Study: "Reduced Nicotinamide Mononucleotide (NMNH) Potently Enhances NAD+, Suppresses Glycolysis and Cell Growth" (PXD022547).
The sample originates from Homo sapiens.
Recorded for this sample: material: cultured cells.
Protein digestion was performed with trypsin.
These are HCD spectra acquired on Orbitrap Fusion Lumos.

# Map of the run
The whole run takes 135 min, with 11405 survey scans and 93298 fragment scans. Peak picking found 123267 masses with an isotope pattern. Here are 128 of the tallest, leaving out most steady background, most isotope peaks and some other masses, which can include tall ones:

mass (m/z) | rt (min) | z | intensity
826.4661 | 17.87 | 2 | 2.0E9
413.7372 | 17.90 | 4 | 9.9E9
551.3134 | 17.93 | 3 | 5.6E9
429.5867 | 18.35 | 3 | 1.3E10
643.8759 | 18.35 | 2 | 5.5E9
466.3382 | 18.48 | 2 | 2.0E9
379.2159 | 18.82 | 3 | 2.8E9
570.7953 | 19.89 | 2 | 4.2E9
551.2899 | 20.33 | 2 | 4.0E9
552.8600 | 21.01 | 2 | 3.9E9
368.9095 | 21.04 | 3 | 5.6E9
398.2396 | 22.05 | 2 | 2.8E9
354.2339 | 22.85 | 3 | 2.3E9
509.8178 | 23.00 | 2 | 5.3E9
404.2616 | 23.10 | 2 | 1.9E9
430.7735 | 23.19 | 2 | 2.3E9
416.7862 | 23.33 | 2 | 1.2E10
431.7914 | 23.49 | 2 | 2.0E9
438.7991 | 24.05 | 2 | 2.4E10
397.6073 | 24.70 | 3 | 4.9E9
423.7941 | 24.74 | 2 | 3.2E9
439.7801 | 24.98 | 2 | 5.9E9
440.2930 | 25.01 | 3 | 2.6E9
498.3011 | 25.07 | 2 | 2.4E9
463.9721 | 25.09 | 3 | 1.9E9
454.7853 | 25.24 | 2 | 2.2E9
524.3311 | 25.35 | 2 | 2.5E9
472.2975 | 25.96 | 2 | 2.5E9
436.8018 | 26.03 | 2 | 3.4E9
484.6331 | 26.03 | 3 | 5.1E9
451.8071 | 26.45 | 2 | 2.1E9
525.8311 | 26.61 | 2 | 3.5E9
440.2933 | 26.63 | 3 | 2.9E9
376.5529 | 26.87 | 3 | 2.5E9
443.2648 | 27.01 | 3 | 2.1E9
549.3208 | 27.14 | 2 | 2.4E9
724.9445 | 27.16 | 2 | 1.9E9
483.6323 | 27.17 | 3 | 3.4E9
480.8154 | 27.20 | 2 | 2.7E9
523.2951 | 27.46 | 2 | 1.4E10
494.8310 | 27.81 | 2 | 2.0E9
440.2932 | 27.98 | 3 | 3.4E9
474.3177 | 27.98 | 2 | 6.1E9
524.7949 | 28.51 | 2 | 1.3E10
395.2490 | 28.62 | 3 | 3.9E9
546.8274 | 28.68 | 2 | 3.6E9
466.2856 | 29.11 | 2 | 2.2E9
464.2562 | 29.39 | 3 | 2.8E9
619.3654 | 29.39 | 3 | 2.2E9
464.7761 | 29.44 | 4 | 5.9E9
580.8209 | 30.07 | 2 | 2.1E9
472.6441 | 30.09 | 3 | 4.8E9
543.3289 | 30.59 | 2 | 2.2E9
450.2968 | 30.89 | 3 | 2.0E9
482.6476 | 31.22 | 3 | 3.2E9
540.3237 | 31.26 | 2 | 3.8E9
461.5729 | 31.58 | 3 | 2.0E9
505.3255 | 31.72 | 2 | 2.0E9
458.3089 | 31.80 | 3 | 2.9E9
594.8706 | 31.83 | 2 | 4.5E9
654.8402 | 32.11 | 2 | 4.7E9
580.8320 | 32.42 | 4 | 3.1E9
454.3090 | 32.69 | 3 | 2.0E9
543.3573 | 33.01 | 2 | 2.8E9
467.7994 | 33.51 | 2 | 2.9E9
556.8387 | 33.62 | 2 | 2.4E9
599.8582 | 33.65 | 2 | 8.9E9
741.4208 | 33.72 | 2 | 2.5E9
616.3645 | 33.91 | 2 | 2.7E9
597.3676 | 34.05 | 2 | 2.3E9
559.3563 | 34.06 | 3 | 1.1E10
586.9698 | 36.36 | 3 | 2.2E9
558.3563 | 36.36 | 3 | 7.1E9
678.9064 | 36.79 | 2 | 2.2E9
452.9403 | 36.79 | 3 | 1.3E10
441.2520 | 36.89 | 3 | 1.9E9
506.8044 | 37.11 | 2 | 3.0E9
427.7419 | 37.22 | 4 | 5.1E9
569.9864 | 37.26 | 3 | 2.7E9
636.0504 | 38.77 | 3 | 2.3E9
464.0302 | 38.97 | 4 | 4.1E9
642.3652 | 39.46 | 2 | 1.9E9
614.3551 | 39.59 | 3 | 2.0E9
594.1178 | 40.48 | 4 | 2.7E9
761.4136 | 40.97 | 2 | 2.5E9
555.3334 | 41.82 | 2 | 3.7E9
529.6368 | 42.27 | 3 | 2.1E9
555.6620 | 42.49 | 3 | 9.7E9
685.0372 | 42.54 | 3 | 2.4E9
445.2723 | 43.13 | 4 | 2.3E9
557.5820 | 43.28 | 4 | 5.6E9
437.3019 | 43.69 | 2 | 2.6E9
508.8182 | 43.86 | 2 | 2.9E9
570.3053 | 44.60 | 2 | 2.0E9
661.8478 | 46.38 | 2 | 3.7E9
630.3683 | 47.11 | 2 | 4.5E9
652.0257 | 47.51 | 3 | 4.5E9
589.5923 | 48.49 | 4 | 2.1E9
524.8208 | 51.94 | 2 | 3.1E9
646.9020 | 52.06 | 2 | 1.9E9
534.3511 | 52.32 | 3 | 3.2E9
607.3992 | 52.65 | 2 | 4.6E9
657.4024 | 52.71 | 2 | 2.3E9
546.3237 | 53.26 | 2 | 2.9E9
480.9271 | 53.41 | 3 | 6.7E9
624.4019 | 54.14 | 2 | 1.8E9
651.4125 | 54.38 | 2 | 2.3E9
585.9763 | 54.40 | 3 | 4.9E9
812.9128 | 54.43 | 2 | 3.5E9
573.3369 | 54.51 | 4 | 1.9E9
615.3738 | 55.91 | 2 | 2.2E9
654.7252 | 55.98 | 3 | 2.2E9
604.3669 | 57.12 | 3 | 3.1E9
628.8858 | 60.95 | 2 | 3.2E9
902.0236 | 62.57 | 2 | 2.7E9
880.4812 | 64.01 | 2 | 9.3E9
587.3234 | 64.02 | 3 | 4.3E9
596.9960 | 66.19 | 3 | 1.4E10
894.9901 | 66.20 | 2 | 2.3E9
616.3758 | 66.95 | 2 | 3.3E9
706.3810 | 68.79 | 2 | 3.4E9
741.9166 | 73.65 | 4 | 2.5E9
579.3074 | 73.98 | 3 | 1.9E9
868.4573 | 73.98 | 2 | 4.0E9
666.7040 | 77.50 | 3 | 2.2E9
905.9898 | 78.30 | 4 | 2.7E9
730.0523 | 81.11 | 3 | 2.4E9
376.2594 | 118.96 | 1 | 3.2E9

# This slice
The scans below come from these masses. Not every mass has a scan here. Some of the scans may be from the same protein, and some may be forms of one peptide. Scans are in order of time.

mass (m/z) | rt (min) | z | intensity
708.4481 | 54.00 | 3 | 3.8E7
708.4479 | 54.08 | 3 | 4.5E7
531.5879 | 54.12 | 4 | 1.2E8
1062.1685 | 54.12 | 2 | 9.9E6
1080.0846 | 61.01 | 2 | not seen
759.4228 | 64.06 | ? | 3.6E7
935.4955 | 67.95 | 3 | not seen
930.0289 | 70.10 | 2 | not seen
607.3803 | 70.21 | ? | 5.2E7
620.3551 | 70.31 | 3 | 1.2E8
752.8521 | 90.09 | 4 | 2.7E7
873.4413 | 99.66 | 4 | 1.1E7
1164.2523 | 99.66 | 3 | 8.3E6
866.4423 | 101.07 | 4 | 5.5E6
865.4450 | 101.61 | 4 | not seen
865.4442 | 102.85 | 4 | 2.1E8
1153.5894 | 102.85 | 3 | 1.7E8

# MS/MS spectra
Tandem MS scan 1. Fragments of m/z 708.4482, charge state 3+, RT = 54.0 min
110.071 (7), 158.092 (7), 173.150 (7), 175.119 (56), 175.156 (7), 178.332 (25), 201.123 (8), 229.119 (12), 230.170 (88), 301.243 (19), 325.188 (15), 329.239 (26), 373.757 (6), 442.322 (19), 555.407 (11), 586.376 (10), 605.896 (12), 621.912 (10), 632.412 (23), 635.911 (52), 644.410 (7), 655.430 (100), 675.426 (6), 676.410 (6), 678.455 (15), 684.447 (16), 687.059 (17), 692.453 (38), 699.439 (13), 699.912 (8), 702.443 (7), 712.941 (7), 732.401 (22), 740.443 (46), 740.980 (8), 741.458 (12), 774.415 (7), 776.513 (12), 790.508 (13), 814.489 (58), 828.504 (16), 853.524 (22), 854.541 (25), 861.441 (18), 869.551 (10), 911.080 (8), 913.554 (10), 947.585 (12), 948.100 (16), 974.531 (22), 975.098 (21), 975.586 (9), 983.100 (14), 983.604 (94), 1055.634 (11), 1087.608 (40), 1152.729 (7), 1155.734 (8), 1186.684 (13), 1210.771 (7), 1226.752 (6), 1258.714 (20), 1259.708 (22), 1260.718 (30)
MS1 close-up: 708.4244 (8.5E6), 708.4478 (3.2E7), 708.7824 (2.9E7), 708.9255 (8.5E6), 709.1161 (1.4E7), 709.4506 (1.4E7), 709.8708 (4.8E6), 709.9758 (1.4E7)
Fragment assignments: {"y(1)-NH3": 158.09, "y(1)": 175.12, "a(2)": 201.12, "b(2)": 229.12, "cleaved tag": 230.17, "internal PVQ": 325.19, "internal IK[+229.1629]D": 586.38, "y(8) 2+": 605.90, "y(12) 3+": 632.41, "b(7) 2+": 635.91, "y(9) 2+": 655.43, "y(13) 3+": 675.43, "b(8) 2+": 692.45, "prec-H2O 3+": 702.44, "y(10) 2+": 712.94, "y(6)": 740.44, "b(9) 2+": 740.98, "b(10) 2+": 790.51, "b(5)": 814.49, "y(7)": 853.52, "b(11) 2+": 854.54, "b(12) 2+": 911.08, "b(6)": 913.55, "y(12) 2+": 948.10, "b(13) 2+": 975.10, "y(8)": 1210.77}
Proposed sequence: VEIK[+229.1629]DVK[+229.1629]LPVQLQR
Probability correct: 98%
Protein: Stomatin (STOM, P27105)

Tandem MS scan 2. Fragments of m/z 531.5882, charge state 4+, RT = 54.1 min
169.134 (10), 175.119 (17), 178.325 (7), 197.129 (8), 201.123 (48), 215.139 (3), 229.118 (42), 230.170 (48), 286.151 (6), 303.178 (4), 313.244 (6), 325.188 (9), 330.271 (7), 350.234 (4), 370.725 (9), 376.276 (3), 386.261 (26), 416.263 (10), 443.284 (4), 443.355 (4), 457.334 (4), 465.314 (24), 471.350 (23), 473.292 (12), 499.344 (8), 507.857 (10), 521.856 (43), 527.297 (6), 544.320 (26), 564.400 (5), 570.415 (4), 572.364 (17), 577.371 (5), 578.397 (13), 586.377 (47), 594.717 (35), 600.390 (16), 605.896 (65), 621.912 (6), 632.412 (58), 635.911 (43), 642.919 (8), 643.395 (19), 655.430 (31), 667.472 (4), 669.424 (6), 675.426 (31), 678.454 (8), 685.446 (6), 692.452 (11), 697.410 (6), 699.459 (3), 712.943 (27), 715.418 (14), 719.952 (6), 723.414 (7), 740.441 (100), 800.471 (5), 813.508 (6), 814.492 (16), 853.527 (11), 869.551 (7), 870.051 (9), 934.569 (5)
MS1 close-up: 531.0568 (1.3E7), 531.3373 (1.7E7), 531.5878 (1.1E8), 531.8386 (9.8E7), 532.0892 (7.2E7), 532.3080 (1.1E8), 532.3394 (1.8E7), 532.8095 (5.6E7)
The same neutral mass as scan 1, in a different charge state and at about the same time. Shared peaks include that scan's y(1), y(6), y(7), y(8) 2+, y(9) 2+, y(10) 2+, y(12) 3+ and y(13) 3+.
Fragment assignments: {"internal PV-CO": 169.13, "y(1)": 175.12, "internal PV": 197.13, "a(2)": 201.12, "b(2)": 229.12, "cleaved tag": 230.17, "y(2)-NH3": 286.15, "y(2)": 303.18, "internal PVQ": 325.19, "b(4) 2+": 350.23, "y(6) 2+": 370.73, "y(3)": 416.26, "internal IK[+229.1629]-CO": 443.36, "internal VK[+229.1629]": 457.33, "internal IK[+229.1629]": 471.35, "internal K[+229.1629]D": 473.29, "y(4)-NH3": 527.30, "y(4)": 544.32, "internal VK[+229.1629]L": 570.42, "internal K[+229.1629]DV": 572.36, "internal IK[+229.1629]D": 586.38, "y(11) 3+": 594.72, "internal EIK[+229.1629]": 600.39, "y(8) 2+": 605.90, "y(12) 3+": 632.41, "b(7) 2+": 635.91, "y(5)": 643.40, "y(9) 2+": 655.43, "internal VK[+229.1629]LP": 667.47, "y(13) 3+": 675.43, "internal IK[+229.1629]DV": 685.45, "b(8) 2+": 692.45, "b(4)": 699.46, "y(10) 2+": 712.94, "internal EIK[+229.1629]D": 715.42, "y(6)-NH3": 723.41, "y(6)": 740.44, "b(5)": 814.49, "y(7)": 853.53}
Proposed sequence: VEIK[+229.1629]DVK[+229.1629]LPVQLQR
Probability correct: 99%
Protein: Stomatin (STOM, P27105)

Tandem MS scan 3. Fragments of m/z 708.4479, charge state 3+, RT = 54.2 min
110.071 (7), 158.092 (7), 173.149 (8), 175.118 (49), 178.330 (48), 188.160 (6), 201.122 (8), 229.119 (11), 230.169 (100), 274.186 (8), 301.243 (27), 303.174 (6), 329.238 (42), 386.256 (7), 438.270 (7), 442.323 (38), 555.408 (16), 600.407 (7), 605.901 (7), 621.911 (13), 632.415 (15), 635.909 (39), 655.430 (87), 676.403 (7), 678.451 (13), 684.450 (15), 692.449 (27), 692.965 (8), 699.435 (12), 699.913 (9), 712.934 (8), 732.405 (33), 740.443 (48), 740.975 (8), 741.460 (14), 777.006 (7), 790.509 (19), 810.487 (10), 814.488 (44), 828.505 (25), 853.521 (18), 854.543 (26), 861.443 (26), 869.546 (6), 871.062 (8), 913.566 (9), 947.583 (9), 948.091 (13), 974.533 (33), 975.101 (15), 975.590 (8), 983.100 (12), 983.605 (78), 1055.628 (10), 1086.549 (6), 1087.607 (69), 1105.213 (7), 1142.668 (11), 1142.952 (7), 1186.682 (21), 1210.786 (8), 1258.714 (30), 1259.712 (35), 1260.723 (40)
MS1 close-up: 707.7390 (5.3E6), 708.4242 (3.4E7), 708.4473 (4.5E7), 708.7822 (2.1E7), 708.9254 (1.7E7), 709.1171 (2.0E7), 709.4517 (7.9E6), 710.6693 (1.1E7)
The same precursor as scan 1 and at about the same time. Shared peaks include scan 1's y(1), y(6), y(7), y(8), y(8) 2+, y(9) 2+, y(10) 2+ and y(12) 3+.
Fragment assignments: {"y(1)-NH3": 158.09, "y(1)": 175.12, "a(2)": 201.12, "b(2)": 229.12, "cleaved tag": 230.17, "y(2)": 303.17, "internal LPVQ": 438.27, "y(8) 2+": 605.90, "y(12) 3+": 632.42, "b(7) 2+": 635.91, "y(9) 2+": 655.43, "b(8) 2+": 692.45, "y(10) 2+": 712.93, "y(6)": 740.44, "b(9) 2+": 740.98, "b(10) 2+": 790.51, "b(5)": 814.49, "y(7)": 853.52, "b(11) 2+": 854.54, "b(6)": 913.57, "b(13) 2+": 975.10, "y(8)": 1210.79}
Proposed sequence: VEIK[+229.1629]DVK[+229.1629]LPVQLQR
Probability correct: 99%
Protein: Stomatin (STOM, P27105)

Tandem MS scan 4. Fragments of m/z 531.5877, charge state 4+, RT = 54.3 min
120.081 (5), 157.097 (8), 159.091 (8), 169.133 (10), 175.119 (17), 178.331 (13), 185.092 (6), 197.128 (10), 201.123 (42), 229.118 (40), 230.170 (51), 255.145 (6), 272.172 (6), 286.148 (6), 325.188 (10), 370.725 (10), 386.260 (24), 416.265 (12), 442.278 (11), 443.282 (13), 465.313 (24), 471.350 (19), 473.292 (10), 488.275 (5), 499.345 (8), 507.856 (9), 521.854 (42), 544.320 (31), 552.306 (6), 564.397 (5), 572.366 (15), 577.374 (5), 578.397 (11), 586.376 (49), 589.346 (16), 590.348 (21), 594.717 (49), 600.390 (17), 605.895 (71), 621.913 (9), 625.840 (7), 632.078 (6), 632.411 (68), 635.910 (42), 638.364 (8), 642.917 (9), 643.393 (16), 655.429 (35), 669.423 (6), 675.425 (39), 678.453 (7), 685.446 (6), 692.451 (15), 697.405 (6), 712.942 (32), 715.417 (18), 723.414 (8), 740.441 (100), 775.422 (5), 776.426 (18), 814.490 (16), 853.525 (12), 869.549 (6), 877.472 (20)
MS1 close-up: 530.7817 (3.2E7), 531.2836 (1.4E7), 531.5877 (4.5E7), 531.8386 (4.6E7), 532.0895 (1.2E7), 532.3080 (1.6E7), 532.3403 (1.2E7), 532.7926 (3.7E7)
Same neutral mass as scan 3, in a different charge state and at about the same time. Shared peaks include that scan's b(8) 2+, y(1), y(6), y(7), y(8) 2+, y(9) 2+, y(10) 2+ and y(12) 3+.
Fragment assignments: {"internal PV-CO": 169.13, "y(1)": 175.12, "internal PV": 197.13, "a(2)": 201.12, "b(2)": 229.12, "cleaved tag": 230.17, "y(2)-NH3": 286.15, "internal PVQ": 325.19, "y(6) 2+": 370.73, "y(3)": 416.27, "internal IK[+229.1629]": 471.35, "internal K[+229.1629]D": 473.29, "y(4)": 544.32, "internal IK[+229.1629]D": 586.38, "y(11) 3+": 594.72, "internal EIK[+229.1629]": 600.39, "y(8) 2+": 605.90, "y(12) 3+": 632.41, "b(7) 2+": 635.91, "y(5)": 643.39, "y(9) 2+": 655.43, "y(13) 3+": 675.43, "internal IK[+229.1629]DV": 685.45, "b(8) 2+": 692.45, "y(10) 2+": 712.94, "internal EIK[+229.1629]D": 715.42, "y(6)-NH3": 723.41, "y(6)": 740.44, "b(5)": 814.49, "y(7)": 853.53}
Proposed sequence: VEIK[+229.1629]DVK[+229.1629]LPVQLQR
Probability correct: 99%
Protein: Stomatin (STOM, P27105)

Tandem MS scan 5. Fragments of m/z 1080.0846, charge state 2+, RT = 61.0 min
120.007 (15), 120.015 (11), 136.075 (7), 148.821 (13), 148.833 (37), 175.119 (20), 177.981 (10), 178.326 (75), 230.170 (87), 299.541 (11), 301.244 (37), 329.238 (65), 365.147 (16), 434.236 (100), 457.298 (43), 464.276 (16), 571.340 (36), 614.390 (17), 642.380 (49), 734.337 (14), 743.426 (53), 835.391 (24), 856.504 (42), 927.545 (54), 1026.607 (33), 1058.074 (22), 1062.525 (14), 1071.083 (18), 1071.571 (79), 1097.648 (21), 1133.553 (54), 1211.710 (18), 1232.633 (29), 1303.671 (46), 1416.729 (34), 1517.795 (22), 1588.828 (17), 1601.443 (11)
Fragment assignments: {"y(1)": 175.12, "cleaved tag": 230.17, "a(1)": 301.24, "b(1)": 329.24, "y(4)": 434.24, "b(2)": 457.30, "b(3)": 571.34, "b(4)": 642.38, "y(7)": 734.34, "b(5)": 743.43, "y(8)": 835.39, "b(6)": 856.50, "b(7)": 927.55, "b(8)": 1026.61, "y(10)": 1062.53, "prec-H2O 2+": 1071.08, "prec-NH3 2+": 1071.57, "b(9)": 1097.65, "y(11)": 1133.55, "b(10)": 1211.71, "y(12)": 1232.63, "y(13)": 1303.67, "y(14)": 1416.73, "y(15)": 1517.80, "y(16)": 1588.83}
Proposed sequence: [+229.1629]-VQNATLAVANITNADSATR
Probability correct: 99%
Protein: Stomatin (STOM, P27105)

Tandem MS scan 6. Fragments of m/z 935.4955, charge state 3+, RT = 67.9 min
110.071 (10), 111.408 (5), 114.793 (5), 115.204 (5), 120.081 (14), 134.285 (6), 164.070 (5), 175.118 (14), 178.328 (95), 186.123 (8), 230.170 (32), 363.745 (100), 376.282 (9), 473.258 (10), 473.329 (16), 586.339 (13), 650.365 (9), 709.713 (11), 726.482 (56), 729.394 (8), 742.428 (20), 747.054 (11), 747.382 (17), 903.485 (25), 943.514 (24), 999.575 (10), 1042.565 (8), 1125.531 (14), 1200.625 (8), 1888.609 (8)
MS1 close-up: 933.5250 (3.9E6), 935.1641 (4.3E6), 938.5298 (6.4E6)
Fragment assignments: {"immonium F": 120.08, "y(1)": 175.12, "cleaved tag": 230.17, "y(4) 2+": 363.75, "b(2)": 473.26, "b(3)": 586.34, "y(4)": 726.48, "y(11) 2+": 729.39, "b(5)": 742.43, "b(8)": 943.51, "y(7)": 999.58, "b(9)": 1042.57, "b(11)": 1200.63}
Proposed sequence: [+229.1629]-DQIGVSGGVASFVC[+57.0215]QATGDPK[+229.1629]PR
Probability correct: 90%
Protein: Receptor-type tyrosine-protein phosphatase S (PTPRS, Q13332)

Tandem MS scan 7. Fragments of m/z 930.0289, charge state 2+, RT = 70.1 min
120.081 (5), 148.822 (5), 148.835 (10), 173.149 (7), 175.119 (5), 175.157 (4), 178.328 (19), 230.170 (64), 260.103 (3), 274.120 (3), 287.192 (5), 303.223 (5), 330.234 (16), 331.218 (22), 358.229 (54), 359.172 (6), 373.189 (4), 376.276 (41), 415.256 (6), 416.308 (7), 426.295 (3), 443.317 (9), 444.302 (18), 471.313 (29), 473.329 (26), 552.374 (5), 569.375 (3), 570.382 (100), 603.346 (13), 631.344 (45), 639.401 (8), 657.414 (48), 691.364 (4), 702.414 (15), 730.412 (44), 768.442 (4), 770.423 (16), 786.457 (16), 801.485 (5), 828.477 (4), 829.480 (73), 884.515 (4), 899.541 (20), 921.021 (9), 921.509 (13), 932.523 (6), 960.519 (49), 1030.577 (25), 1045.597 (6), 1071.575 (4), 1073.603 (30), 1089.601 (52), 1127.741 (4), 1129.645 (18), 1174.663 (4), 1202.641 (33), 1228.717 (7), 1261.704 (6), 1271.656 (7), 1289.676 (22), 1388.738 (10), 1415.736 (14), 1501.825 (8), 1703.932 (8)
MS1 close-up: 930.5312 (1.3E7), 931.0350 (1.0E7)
Fragment assignments: {"cleaved tag": 230.17, "internal IC[+57.0215]": 274.12, "a(1)": 330.23, "b(1)": 358.23, "internal C[+57.0215]VV": 359.17, "internal IC[+57.0215]V": 373.19, "y(1)": 376.28, "a(2)": 443.32, "b(2)": 471.31, "y(2)": 473.33, "y(3)-H2O": 552.37, "y(3)": 570.38, "a(3)": 603.35, "b(3)": 631.34, "y(4)-H2O": 639.40, "y(4)": 657.41, "a(4)": 702.41, "b(4)": 730.41, "y(5)-H2O": 768.44, "y(5)": 786.46, "a(5)": 801.49, "b(5)": 829.48, "y(6)": 899.54, "prec-H2O 2+": 921.02, "prec-NH3 2+": 921.51, "a(6)": 932.52, "b(6)": 960.52, "y(7)": 1030.58, "b(7)": 1073.60, "y(8)": 1129.65, "b(8)": 1202.64, "y(9)": 1228.72, "b(9)": 1289.68, "y(10)": 1388.74, "y(11)": 1501.83}
Proposed sequence: [+229.1629]-QIC[+57.0215]VVMLESPPK[+229.1629]
Probability correct: 99%
Protein: Isoform 4 of Poly(rC)-binding protein 2 (PCBP2, Q15366-4) (or a close relative)

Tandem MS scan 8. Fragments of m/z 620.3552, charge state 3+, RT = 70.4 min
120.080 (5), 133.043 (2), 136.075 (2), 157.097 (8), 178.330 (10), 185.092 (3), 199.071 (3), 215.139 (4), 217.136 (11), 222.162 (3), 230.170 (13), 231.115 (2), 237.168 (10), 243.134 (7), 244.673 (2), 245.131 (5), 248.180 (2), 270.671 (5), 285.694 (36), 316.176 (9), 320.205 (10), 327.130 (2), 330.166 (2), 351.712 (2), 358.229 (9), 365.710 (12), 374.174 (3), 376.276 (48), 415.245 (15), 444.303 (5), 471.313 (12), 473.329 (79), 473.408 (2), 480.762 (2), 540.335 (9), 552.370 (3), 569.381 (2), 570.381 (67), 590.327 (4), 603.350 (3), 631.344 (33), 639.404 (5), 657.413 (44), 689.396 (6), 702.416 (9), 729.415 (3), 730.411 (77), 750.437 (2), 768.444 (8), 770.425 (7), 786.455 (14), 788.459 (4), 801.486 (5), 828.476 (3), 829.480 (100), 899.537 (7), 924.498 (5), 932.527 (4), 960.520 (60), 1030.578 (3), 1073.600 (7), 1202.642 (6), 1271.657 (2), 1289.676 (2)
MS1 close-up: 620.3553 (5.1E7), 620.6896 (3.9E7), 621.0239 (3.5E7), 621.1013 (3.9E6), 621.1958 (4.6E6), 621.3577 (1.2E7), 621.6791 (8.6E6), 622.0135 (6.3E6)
Same neutral mass as scan 7, at another charge and at about the same time. Recurring here: that scan's b(9), y(1), y(2), y(3), y(4), y(5), y(6) and y(7).
Fragment assignments: {"immonium C(cam)": 133.04, "internal SP-CO": 157.10, "internal SP": 185.09, "internal LE-CO": 215.14, "internal ML-CO": 217.14, "cleaved tag": 230.17, "internal VM": 231.12, "y(2) 2+": 237.17, "internal LE": 243.13, "internal ML": 245.13, "y(3) 2+": 285.69, "y(4)-H2O 2+": 320.21, "internal LES": 330.17, "b(1)": 358.23, "internal MLE": 374.17, "y(1)": 376.28, "b(2)": 471.31, "y(2)": 473.33, "y(3)-H2O": 552.37, "y(3)": 570.38, "a(3)": 603.35, "b(3)": 631.34, "y(4)-H2O": 639.40, "y(4)": 657.41, "a(4)": 702.42, "b(4)": 730.41, "y(5)-H2O": 768.44, "y(5)": 786.46, "a(5)": 801.49, "b(5)": 829.48, "y(6)": 899.54, "a(6)": 932.53, "b(6)": 960.52, "y(7)": 1030.58, "b(7)": 1073.60, "b(8)": 1202.64, "b(9)-H2O": 1271.66, "b(9)": 1289.68}
Proposed sequence: [+229.1629]-QIC[+57.0215]VVMLESPPK[+229.1629]
Probability correct: 99%
Protein: Isoform 4 of Poly(rC)-binding protein 2 (PCBP2, Q15366-4) (or a close relative)

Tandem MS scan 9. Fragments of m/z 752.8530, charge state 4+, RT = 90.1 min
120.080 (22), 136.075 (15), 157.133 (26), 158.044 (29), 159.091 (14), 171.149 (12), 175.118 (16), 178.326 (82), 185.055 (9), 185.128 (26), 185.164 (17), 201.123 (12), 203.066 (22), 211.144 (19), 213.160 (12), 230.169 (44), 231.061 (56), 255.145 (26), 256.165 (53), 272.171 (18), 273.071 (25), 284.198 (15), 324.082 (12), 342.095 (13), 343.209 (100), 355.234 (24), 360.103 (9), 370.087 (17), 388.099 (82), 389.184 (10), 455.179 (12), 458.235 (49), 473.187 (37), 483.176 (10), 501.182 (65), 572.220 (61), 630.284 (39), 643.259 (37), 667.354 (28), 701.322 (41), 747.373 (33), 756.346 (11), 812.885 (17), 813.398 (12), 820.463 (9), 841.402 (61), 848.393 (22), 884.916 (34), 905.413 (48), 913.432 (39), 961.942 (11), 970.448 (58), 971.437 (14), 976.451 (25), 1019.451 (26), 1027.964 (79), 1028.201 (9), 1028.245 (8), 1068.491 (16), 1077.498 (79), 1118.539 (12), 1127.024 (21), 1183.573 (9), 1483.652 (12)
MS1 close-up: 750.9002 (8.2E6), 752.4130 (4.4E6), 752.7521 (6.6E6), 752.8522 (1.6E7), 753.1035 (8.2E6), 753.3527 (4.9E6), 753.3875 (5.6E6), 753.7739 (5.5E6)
Fragment assignments: {"immonium F": 120.08, "internal IA-CO": 157.13, "b(1)": 158.04, "y(1)": 175.12, "internal IA": 185.13, "internal LV-CO": 185.16, "internal DD-CO": 203.07, "internal LV": 213.16, "cleaved tag": 230.17, "internal DD": 231.06, "y(2)-NH3": 255.15, "internal IAA": 256.17, "y(2)": 272.17, "b(2)": 273.07, "internal ALV": 284.20, "y(3)": 343.21, "internal AALV": 355.23, "a(3)": 360.10, "b(3)-H2O": 370.09, "b(3)": 388.10, "y(4)": 458.24, "a(4)": 473.19, "b(4)-H2O": 483.18, "b(4)": 501.18, "b(5)": 572.22, "y(6)": 630.28, "b(6)": 643.26, "y(11) 2+": 667.35, "y(7)": 701.32, "y(12) 2+": 747.37, "b(7)": 756.35, "y(13) 2+": 812.89, "y(14) 2+": 841.40, "y(8)": 848.39, "y(15) 2+": 884.92, "y(9)": 905.41, "y(16) 2+": 913.43, "y(17)-NH3 2+": 961.94, "y(17) 2+": 970.45, "y(10)": 976.45, "y(18)-NH3 2+": 1019.45, "y(18) 2+": 1027.96, "y(19)-H2O 2+": 1068.49, "y(19) 2+": 1077.50, "y(20) 2+": 1127.02, "y(21) 2+": 1183.57}
Proposed sequence: [+42.0106]-DDDIAALVVDNGSGMC[+57.0215]K[+229.1629]AGFAGDDAPR
Probability correct: 99%
Protein: Actin, cytoplasmic 1 (ACTB, P60709)

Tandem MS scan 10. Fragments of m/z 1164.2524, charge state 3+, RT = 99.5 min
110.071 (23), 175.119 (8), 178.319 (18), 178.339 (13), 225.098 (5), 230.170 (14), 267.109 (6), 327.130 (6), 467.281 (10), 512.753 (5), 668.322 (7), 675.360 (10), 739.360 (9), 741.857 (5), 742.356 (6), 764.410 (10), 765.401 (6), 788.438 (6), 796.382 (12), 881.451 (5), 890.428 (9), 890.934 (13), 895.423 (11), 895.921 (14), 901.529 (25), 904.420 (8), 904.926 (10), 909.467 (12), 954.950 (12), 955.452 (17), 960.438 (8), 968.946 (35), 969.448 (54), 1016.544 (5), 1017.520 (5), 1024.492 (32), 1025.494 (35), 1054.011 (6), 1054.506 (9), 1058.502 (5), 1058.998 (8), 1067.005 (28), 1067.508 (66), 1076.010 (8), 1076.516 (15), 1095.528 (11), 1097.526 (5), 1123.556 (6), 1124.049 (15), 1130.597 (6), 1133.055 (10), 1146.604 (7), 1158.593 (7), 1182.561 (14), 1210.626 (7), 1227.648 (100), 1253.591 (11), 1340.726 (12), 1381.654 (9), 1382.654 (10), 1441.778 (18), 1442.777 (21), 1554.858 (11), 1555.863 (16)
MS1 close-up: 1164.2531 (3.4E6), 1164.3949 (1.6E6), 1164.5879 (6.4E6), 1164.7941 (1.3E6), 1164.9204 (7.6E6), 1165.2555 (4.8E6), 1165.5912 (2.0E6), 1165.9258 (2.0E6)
Fragment assignments: {"immonium H": 110.07, "y(1)": 175.12, "internal SH": 225.10, "cleaved tag": 230.17, "internal HE": 267.11, "internal PND": 327.13, "b(3)": 668.32, "y(6)": 675.36, "b(4)": 739.36, "y(7)": 788.44, "b(5)": 796.38, "b(15)-H2O 2+": 895.42, "b(15)-H2O 2+ isotope": 895.92, "y(8)": 901.53, "b(15) 2+": 904.42, "b(15) 2+ isotope": 904.93, "b(6)": 909.47, "b(16)-NH3 2+": 960.44, "b(16) 2+": 968.95, "b(16) 2+ isotope": 969.45, "y(9)": 1016.54, "b(7)": 1024.49, "b(17) 2+": 1025.49, "b(18)-H2O 2+": 1067.01, "b(18)-H2O 2+ isotope": 1067.51, "b(18) 2+": 1076.01, "b(18) 2+ isotope": 1076.52, "b(8)": 1095.53, "b(19)-H2O 2+": 1123.56, "b(19)-NH3 2+": 1124.05, "y(10)": 1130.60, "b(9)": 1182.56, "y(11)-NH3": 1210.63, "y(11)": 1227.65, "b(10)": 1253.59, "y(12)": 1340.73, "b(11)": 1381.65, "b(11) isotope": 1382.65, "y(13)": 1441.78, "y(13) isotope": 1442.78, "y(14)": 1554.86, "y(14) isotope": 1555.86}
Proposed sequence: [+229.1629]-GYW[+31.9898]AGLDASAQTTSHELTIPNDLIGC[+57.0215]IIGR
Probability correct: 85%
Protein: Isoform 4 of Poly(rC)-binding protein 2 (PCBP2, Q15366-4) (or a close relative)

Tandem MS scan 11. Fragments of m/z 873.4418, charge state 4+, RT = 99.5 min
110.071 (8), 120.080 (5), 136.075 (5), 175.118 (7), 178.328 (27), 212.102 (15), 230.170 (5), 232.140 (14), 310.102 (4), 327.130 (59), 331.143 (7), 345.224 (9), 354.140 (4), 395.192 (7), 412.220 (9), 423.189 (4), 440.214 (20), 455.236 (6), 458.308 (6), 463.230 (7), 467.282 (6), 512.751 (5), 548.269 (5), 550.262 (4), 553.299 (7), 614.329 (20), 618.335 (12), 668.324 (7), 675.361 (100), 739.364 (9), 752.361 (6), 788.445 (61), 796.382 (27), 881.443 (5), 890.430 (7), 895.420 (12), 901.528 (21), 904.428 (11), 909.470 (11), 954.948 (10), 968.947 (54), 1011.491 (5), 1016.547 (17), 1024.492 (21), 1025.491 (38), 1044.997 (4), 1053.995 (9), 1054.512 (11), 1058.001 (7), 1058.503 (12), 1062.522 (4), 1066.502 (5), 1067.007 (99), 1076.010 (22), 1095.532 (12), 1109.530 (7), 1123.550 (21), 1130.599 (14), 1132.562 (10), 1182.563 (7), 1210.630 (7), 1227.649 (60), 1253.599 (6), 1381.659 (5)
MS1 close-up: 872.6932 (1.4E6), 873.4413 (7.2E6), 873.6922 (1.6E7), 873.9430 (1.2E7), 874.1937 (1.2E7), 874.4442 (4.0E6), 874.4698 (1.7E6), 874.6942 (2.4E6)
The same neutral mass as scan 10, in a different charge state and at about the same time. Shared peaks include that scan's b(18) 2+, y(1), y(6), y(7), y(8), y(9), y(10) and y(11).
Fragment assignments: {"immonium H": 110.07, "immonium Y": 136.08, "y(1)": 175.12, "internal PN": 212.10, "cleaved tag": 230.17, "y(2)": 232.14, "internal PND": 327.13, "internal IGC[+57.0215]": 331.14, "y(3)": 345.22, "internal SHE": 354.14, "internal IPND": 440.21, "y(4)": 458.31, "internal PNDLI": 553.30, "y(11) 2+": 614.33, "y(5)": 618.34, "b(3)": 668.32, "y(6)": 675.36, "b(4)": 739.36, "y(7)": 788.45, "b(5)": 796.38, "b(15)-H2O 2+": 895.42, "y(8)": 901.53, "b(15) 2+": 904.43, "b(6)": 909.47, "b(16) 2+": 968.95, "y(9)": 1016.55, "b(7)": 1024.49, "b(17) 2+": 1025.49, "b(18)-H2O 2+": 1067.01, "b(18) 2+": 1076.01, "b(8)": 1095.53, "b(19)-H2O 2+": 1123.55, "y(10)": 1130.60, "b(19) 2+": 1132.56, "b(9)": 1182.56, "y(11)-NH3": 1210.63, "y(11)": 1227.65, "b(10)": 1253.60, "b(11)": 1381.66}
Proposed sequence: [+229.1629]-GYW[+31.9898]AGLDASAQTTSHELTIPNDLIGC[+57.0215]IIGR
Probability correct: 85%
Protein: Isoform 4 of Poly(rC)-binding protein 2 (PCBP2, Q15366-4) (or a close relative)

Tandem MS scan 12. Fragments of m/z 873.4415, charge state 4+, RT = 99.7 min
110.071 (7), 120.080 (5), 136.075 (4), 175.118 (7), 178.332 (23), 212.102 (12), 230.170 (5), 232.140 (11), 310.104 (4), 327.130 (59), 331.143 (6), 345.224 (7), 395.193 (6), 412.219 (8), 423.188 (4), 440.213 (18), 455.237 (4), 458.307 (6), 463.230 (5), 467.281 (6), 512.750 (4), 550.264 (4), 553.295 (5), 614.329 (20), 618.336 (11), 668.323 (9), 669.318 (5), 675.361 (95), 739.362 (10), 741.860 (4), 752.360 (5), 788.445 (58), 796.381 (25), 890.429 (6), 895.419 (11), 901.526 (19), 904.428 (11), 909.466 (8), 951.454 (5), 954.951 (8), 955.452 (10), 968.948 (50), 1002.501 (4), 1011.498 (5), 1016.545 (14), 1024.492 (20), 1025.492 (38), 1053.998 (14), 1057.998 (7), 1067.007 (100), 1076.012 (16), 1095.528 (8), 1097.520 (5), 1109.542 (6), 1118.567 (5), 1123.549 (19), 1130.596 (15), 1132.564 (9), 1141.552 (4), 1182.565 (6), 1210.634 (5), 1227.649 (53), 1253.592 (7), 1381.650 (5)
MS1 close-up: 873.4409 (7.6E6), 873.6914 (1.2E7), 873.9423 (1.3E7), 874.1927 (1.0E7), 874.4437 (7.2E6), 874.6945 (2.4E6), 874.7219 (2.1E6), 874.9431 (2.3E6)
Same precursor as scan 11 and at about the same time. Recurring here: scan 11's y(5), y(6), y(7), y(8), y(9), y(10), y(11) and y(11) 2+.
Fragment assignments: {"immonium H": 110.07, "immonium Y": 136.08, "y(1)": 175.12, "internal PN": 212.10, "cleaved tag": 230.17, "y(2)": 232.14, "internal PND": 327.13, "internal IGC[+57.0215]": 331.14, "y(3)": 345.22, "internal IPND": 440.21, "y(4)": 458.31, "internal PNDLI": 553.30, "y(11) 2+": 614.33, "y(5)": 618.34, "b(3)": 668.32, "y(6)": 675.36, "b(4)": 739.36, "y(7)": 788.45, "b(5)": 796.38, "b(15)-H2O 2+": 895.42, "y(8)": 901.53, "b(15) 2+": 904.43, "b(6)": 909.47, "b(16) 2+": 968.95, "y(9)": 1016.55, "b(7)": 1024.49, "b(17) 2+": 1025.49, "b(18)-H2O 2+": 1067.01, "b(18) 2+": 1076.01, "b(8)": 1095.53, "b(19)-H2O 2+": 1123.55, "y(10)": 1130.60, "b(19) 2+": 1132.56, "b(9)": 1182.57, "y(11)-NH3": 1210.63, "y(11)": 1227.65, "b(10)": 1253.59, "b(11)": 1381.65}
Proposed sequence: [+229.1629]-GYW[+31.9898]AGLDASAQTTSHELTIPNDLIGC[+57.0215]IIGR
Probability correct: 85%
Protein: Isoform 4 of Poly(rC)-binding protein 2 (PCBP2, Q15366-4) (or a close relative)

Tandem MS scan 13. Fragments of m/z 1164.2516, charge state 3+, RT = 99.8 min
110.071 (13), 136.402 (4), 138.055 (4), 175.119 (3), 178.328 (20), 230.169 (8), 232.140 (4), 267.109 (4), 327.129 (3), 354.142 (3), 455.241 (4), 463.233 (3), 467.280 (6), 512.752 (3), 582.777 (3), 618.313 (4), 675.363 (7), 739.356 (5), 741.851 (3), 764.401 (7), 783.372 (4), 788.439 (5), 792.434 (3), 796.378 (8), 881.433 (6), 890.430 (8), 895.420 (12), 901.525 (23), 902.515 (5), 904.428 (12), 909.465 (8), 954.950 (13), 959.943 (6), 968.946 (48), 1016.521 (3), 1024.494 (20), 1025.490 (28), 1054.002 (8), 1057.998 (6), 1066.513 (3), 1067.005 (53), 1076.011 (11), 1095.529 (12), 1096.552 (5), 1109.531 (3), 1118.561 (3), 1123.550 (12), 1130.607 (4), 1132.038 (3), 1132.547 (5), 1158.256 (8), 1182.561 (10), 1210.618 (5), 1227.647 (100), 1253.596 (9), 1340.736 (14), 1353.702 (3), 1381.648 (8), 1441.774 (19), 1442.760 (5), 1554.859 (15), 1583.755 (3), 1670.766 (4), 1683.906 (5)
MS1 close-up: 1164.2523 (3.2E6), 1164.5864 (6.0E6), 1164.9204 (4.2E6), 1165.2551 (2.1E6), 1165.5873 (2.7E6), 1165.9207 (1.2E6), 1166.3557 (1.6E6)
Same precursor as scan 10 and at about the same time. Recurring here: scan 10's y(6), y(7), y(8), y(10), y(11), y(12), y(13) and y(14).
Fragment assignments: {"immonium H": 110.07, "y(1)": 175.12, "cleaved tag": 230.17, "y(2)": 232.14, "internal HE": 267.11, "internal PND": 327.13, "internal SHE": 354.14, "y(6)": 675.36, "b(4)": 739.36, "y(7)": 788.44, "b(5)": 796.38, "b(15)-H2O 2+": 895.42, "y(8)": 901.53, "b(15) 2+": 904.43, "b(6)": 909.47, "b(16)-H2O 2+": 959.94, "b(16) 2+": 968.95, "b(7)": 1024.49, "b(17) 2+": 1025.49, "b(18)-H2O 2+": 1067.01, "b(18) 2+": 1076.01, "b(8)": 1095.53, "b(19)-H2O 2+": 1123.55, "y(10)": 1130.61, "b(19) 2+": 1132.55, "prec-H2O 3+": 1158.26, "b(9)": 1182.56, "y(11)-NH3": 1210.62, "y(11)": 1227.65, "b(10)": 1253.60, "y(12)": 1340.74, "b(11)": 1381.65, "y(13)": 1441.77, "y(14)": 1554.86, "b(13)": 1583.76, "b(14)": 1670.77, "y(15)": 1683.91}
Proposed sequence: [+229.1629]-GYW[+31.9898]AGLDASAQTTSHELTIPNDLIGC[+57.0215]IIGR
Probability correct: 85%
Protein: Isoform 4 of Poly(rC)-binding protein 2 (PCBP2, Q15366-4) (or a close relative)

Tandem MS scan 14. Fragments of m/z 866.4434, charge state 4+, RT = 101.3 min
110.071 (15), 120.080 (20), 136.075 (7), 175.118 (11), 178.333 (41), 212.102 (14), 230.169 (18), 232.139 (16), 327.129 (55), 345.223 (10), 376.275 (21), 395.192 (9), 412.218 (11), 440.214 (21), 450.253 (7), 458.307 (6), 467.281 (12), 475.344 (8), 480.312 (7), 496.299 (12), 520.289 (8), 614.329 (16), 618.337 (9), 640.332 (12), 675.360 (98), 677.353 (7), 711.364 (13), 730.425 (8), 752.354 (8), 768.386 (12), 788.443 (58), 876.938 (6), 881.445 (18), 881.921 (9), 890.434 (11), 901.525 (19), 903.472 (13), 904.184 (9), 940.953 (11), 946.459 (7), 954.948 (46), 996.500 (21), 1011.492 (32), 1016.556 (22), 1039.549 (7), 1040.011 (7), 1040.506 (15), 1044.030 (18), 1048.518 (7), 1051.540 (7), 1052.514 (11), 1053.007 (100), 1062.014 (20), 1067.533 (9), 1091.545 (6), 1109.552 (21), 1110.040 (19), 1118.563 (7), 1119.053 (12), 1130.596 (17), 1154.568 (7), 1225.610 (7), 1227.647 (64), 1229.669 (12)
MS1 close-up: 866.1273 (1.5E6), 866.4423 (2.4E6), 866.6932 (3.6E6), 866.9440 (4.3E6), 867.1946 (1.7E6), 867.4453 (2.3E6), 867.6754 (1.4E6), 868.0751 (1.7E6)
Relative to scan 13, this peptide measures about 27.99 Da lighter. Shared peaks include that scan's y(1), y(2), y(6), y(7), y(8), y(10) and y(11). Shifted by that mass: scan 13's b(4) to 711.36, b(5) to 768.39, b(7) to 996.50, b(8) to 1067.53, b(9) to 1154.57.
Fragment assignments: {"immonium H": 110.07, "immonium Y": 136.08, "y(1)": 175.12, "internal PN": 212.10, "cleaved tag": 230.17, "y(2)": 232.14, "internal PND": 327.13, "y(3)": 345.22, "internal IPND": 440.21, "b(2)": 450.25, "y(4)": 458.31, "y(11) 2+": 614.33, "y(5)": 618.34, "b(3)": 640.33, "y(6)": 675.36, "b(4)": 711.36, "b(5)": 768.39, "y(7)": 788.44, "b(15)-NH3 2+": 881.92, "b(15) 2+": 890.43, "y(8)": 901.53, "b(16) 2+": 954.95, "b(7)": 996.50, "b(17) 2+": 1011.49, "y(9)": 1016.56, "b(18)-H2O 2+": 1053.01, "b(18) 2+": 1062.01, "b(8)": 1067.53, "b(19)-H2O 2+": 1109.55, "b(19)-NH3 2+": 1110.04, "b(19) 2+": 1118.56, "y(10)": 1130.60, "b(9)": 1154.57, "b(10)": 1225.61, "y(11)": 1227.65}
Proposed sequence: [+229.1629]-GYW[+3.9949]AGLDASAQTTSHELTIPNDLIGC[+57.0215]IIGR
Probability correct: 90%
Protein: Isoform 4 of Poly(rC)-binding protein 2 (PCBP2, Q15366-4) (or a close relative)

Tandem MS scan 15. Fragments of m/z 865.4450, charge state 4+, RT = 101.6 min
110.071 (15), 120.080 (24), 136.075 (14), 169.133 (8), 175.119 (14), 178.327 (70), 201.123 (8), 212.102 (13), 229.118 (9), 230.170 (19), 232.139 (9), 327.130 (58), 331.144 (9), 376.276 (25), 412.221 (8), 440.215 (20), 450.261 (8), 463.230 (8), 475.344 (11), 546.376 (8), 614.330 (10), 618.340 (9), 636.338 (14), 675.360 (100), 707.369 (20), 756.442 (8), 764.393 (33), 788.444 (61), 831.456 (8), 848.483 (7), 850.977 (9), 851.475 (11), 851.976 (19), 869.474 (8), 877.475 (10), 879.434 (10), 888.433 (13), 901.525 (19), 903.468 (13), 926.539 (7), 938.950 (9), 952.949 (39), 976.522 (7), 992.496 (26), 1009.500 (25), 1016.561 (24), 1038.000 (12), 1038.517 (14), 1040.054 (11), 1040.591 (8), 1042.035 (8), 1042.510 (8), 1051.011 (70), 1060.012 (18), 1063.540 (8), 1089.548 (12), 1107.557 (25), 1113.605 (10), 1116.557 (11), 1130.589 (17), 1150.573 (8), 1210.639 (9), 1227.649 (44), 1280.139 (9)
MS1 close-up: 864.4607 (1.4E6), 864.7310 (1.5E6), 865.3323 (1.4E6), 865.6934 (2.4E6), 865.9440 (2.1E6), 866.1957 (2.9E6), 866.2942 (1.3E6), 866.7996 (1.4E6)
Relative to scan 14, the neutral mass is about 3.99 Da lighter. Shared peaks include scan 14's y(5), y(6), y(7), y(8), y(9), y(10), y(11) and y(11) 2+. Shifted by that mass: that scan's b(3) to 636.34, b(4) to 707.37, b(5) to 764.39, b(7) to 992.50, b(8) to 1063.54.
Fragment assignments: {"immonium H": 110.07, "immonium Y": 136.08, "y(1)": 175.12, "internal LD-CO": 201.12, "internal PN": 212.10, "internal LD": 229.12, "cleaved tag": 230.17, "y(2)": 232.14, "internal PND": 327.13, "internal IGC[+57.0215]": 331.14, "internal IPND": 440.22, "b(2)": 450.26, "y(11) 2+": 614.33, "y(5)": 618.34, "b(3)": 636.34, "y(6)": 675.36, "b(4)": 707.37, "b(5)": 764.39, "y(7)": 788.44, "b(6)": 877.48, "b(15)-H2O 2+": 879.43, "b(15) 2+": 888.43, "y(8)": 901.53, "b(16) 2+": 952.95, "b(7)": 992.50, "b(17) 2+": 1009.50, "y(9)": 1016.56, "b(18)-H2O 2+": 1051.01, "b(18) 2+": 1060.01, "b(8)": 1063.54, "b(19)-H2O 2+": 1107.56, "b(19) 2+": 1116.56, "y(10)": 1130.59, "b(9)": 1150.57, "y(11)-NH3": 1210.64, "y(11)": 1227.65}
Proposed sequence: [+229.1629]-GYWAGLDASAQTTSHELTIPNDLIGC[+57.0215]IIGR
Probability correct: 99%
Protein: Isoform 4 of Poly(rC)-binding protein 2 (PCBP2, Q15366-4) (or a close relative)

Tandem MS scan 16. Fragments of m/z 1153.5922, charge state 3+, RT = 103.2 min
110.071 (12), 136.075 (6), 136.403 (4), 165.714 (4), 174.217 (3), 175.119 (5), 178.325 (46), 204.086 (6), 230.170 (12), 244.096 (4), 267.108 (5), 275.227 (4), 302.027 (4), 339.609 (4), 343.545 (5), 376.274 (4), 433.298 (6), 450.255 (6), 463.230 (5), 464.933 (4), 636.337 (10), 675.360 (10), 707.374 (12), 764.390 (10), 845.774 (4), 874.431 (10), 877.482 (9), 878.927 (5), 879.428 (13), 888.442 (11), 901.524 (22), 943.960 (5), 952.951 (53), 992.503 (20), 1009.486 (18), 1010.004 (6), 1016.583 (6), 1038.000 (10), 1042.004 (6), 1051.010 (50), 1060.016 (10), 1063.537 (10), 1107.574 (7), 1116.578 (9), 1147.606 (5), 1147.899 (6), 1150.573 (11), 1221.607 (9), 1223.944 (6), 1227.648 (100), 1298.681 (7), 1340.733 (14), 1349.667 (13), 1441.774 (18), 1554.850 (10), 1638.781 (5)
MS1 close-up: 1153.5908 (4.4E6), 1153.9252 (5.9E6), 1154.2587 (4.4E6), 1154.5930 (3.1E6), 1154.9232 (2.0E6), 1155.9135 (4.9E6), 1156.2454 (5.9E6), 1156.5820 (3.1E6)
The same neutral mass as scan 15, in a different charge state, but 2 min later. Shared peaks include that scan's b(15) 2+, b(16) 2+, b(17) 2+, b(18) 2+, y(1), y(6), y(8) and y(11).
Fragment assignments: {"immonium H": 110.07, "immonium Y": 136.08, "y(1)": 175.12, "cleaved tag": 230.17, "internal HE": 267.11, "b(2)": 450.26, "b(3)": 636.34, "y(6)": 675.36, "b(4)": 707.37, "b(5)": 764.39, "b(6)": 877.48, "b(15)-H2O 2+": 879.43, "b(15) 2+": 888.44, "y(8)": 901.52, "b(16)-H2O 2+": 943.96, "b(16) 2+": 952.95, "b(7)": 992.50, "b(17) 2+": 1009.49, "b(18)-H2O 2+": 1051.01, "b(18) 2+": 1060.02, "b(8)": 1063.54, "prec-NH3 3+": 1147.90, "b(9)": 1150.57, "b(10)": 1221.61, "y(11)": 1227.65, "y(12)": 1340.73, "b(11)": 1349.67, "y(13)": 1441.77, "y(14)": 1554.85, "b(14)": 1638.78}
Proposed sequence: [+229.1629]-GYWAGLDASAQTTSHELTIPNDLIGC[+57.0215]IIGR
Probability correct: 99%
Protein: Isoform 4 of Poly(rC)-binding protein 2 (PCBP2, Q15366-4) (or a close relative)

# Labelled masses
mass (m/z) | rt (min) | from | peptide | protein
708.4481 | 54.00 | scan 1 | VEIK[+229.1629]DVK[+229.1629]LPVQLQR | STOM
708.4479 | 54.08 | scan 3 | VEIK[+229.1629]DVK[+229.1629]LPVQLQR | STOM
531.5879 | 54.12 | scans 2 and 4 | VEIK[+229.1629]DVK[+229.1629]LPVQLQR | STOM
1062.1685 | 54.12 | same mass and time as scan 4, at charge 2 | VEIK[+229.1629]DVK[+229.1629]LPVQLQR | STOM
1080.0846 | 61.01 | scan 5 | [+229.1629]-VQNATLAVANITNADSATR | STOM
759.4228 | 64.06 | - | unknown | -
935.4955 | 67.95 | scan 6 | [+229.1629]-DQIGVSGGVASFVC[+57.0215]QATGDPK[+229.1629]PR | PTPRS
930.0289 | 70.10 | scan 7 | [+229.1629]-QIC[+57.0215]VVMLESPPK[+229.1629] | PCBP2 (or a close relative)
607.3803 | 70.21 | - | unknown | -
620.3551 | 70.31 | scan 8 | [+229.1629]-QIC[+57.0215]VVMLESPPK[+229.1629] | PCBP2 (or a close relative)
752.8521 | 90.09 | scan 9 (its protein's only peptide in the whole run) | [+42.0106]-DDDIAALVVDNGSGMC[+57.0215]K[+229.1629]AGFAGDDAPR | ACTB (rests on one peptide)
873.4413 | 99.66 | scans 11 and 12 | [+229.1629]-GYW[+31.9898]AGLDASAQTTSHELTIPNDLIGC[+57.0215]IIGR | PCBP2 (or a close relative)
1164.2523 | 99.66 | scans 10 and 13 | [+229.1629]-GYW[+31.9898]AGLDASAQTTSHELTIPNDLIGC[+57.0215]IIGR | PCBP2 (or a close relative)
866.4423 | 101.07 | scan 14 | [+229.1629]-GYW[+3.9949]AGLDASAQTTSHELTIPNDLIGC[+57.0215]IIGR | PCBP2 (or a close relative)
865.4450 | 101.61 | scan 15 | [+229.1629]-GYWAGLDASAQTTSHELTIPNDLIGC[+57.0215]IIGR | PCBP2 (or a close relative)
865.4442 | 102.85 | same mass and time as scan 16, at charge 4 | [+229.1629]-GYWAGLDASAQTTSHELTIPNDLIGC[+57.0215]IIGR | PCBP2 (or a close relative)
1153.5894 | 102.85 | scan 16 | [+229.1629]-GYWAGLDASAQTTSHELTIPNDLIGC[+57.0215]IIGR | PCBP2 (or a close relative)

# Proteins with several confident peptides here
- Scans 1, 2, 3, 4 and 5: 2 peptides of Stomatin (STOM, P27105). These scans cover residues 126-144 and 192-205 of its 288 residues.
- Scans 7, 8, 10, 11, 12, 13, 14, 15 and 16: 2 peptides of Isoform 4 of Poly(rC)-binding protein 2 (PCBP2, Q15366-4). These scans cover residues 161-172 and 242-271 of its 331 residues. Each could also come from a close relative.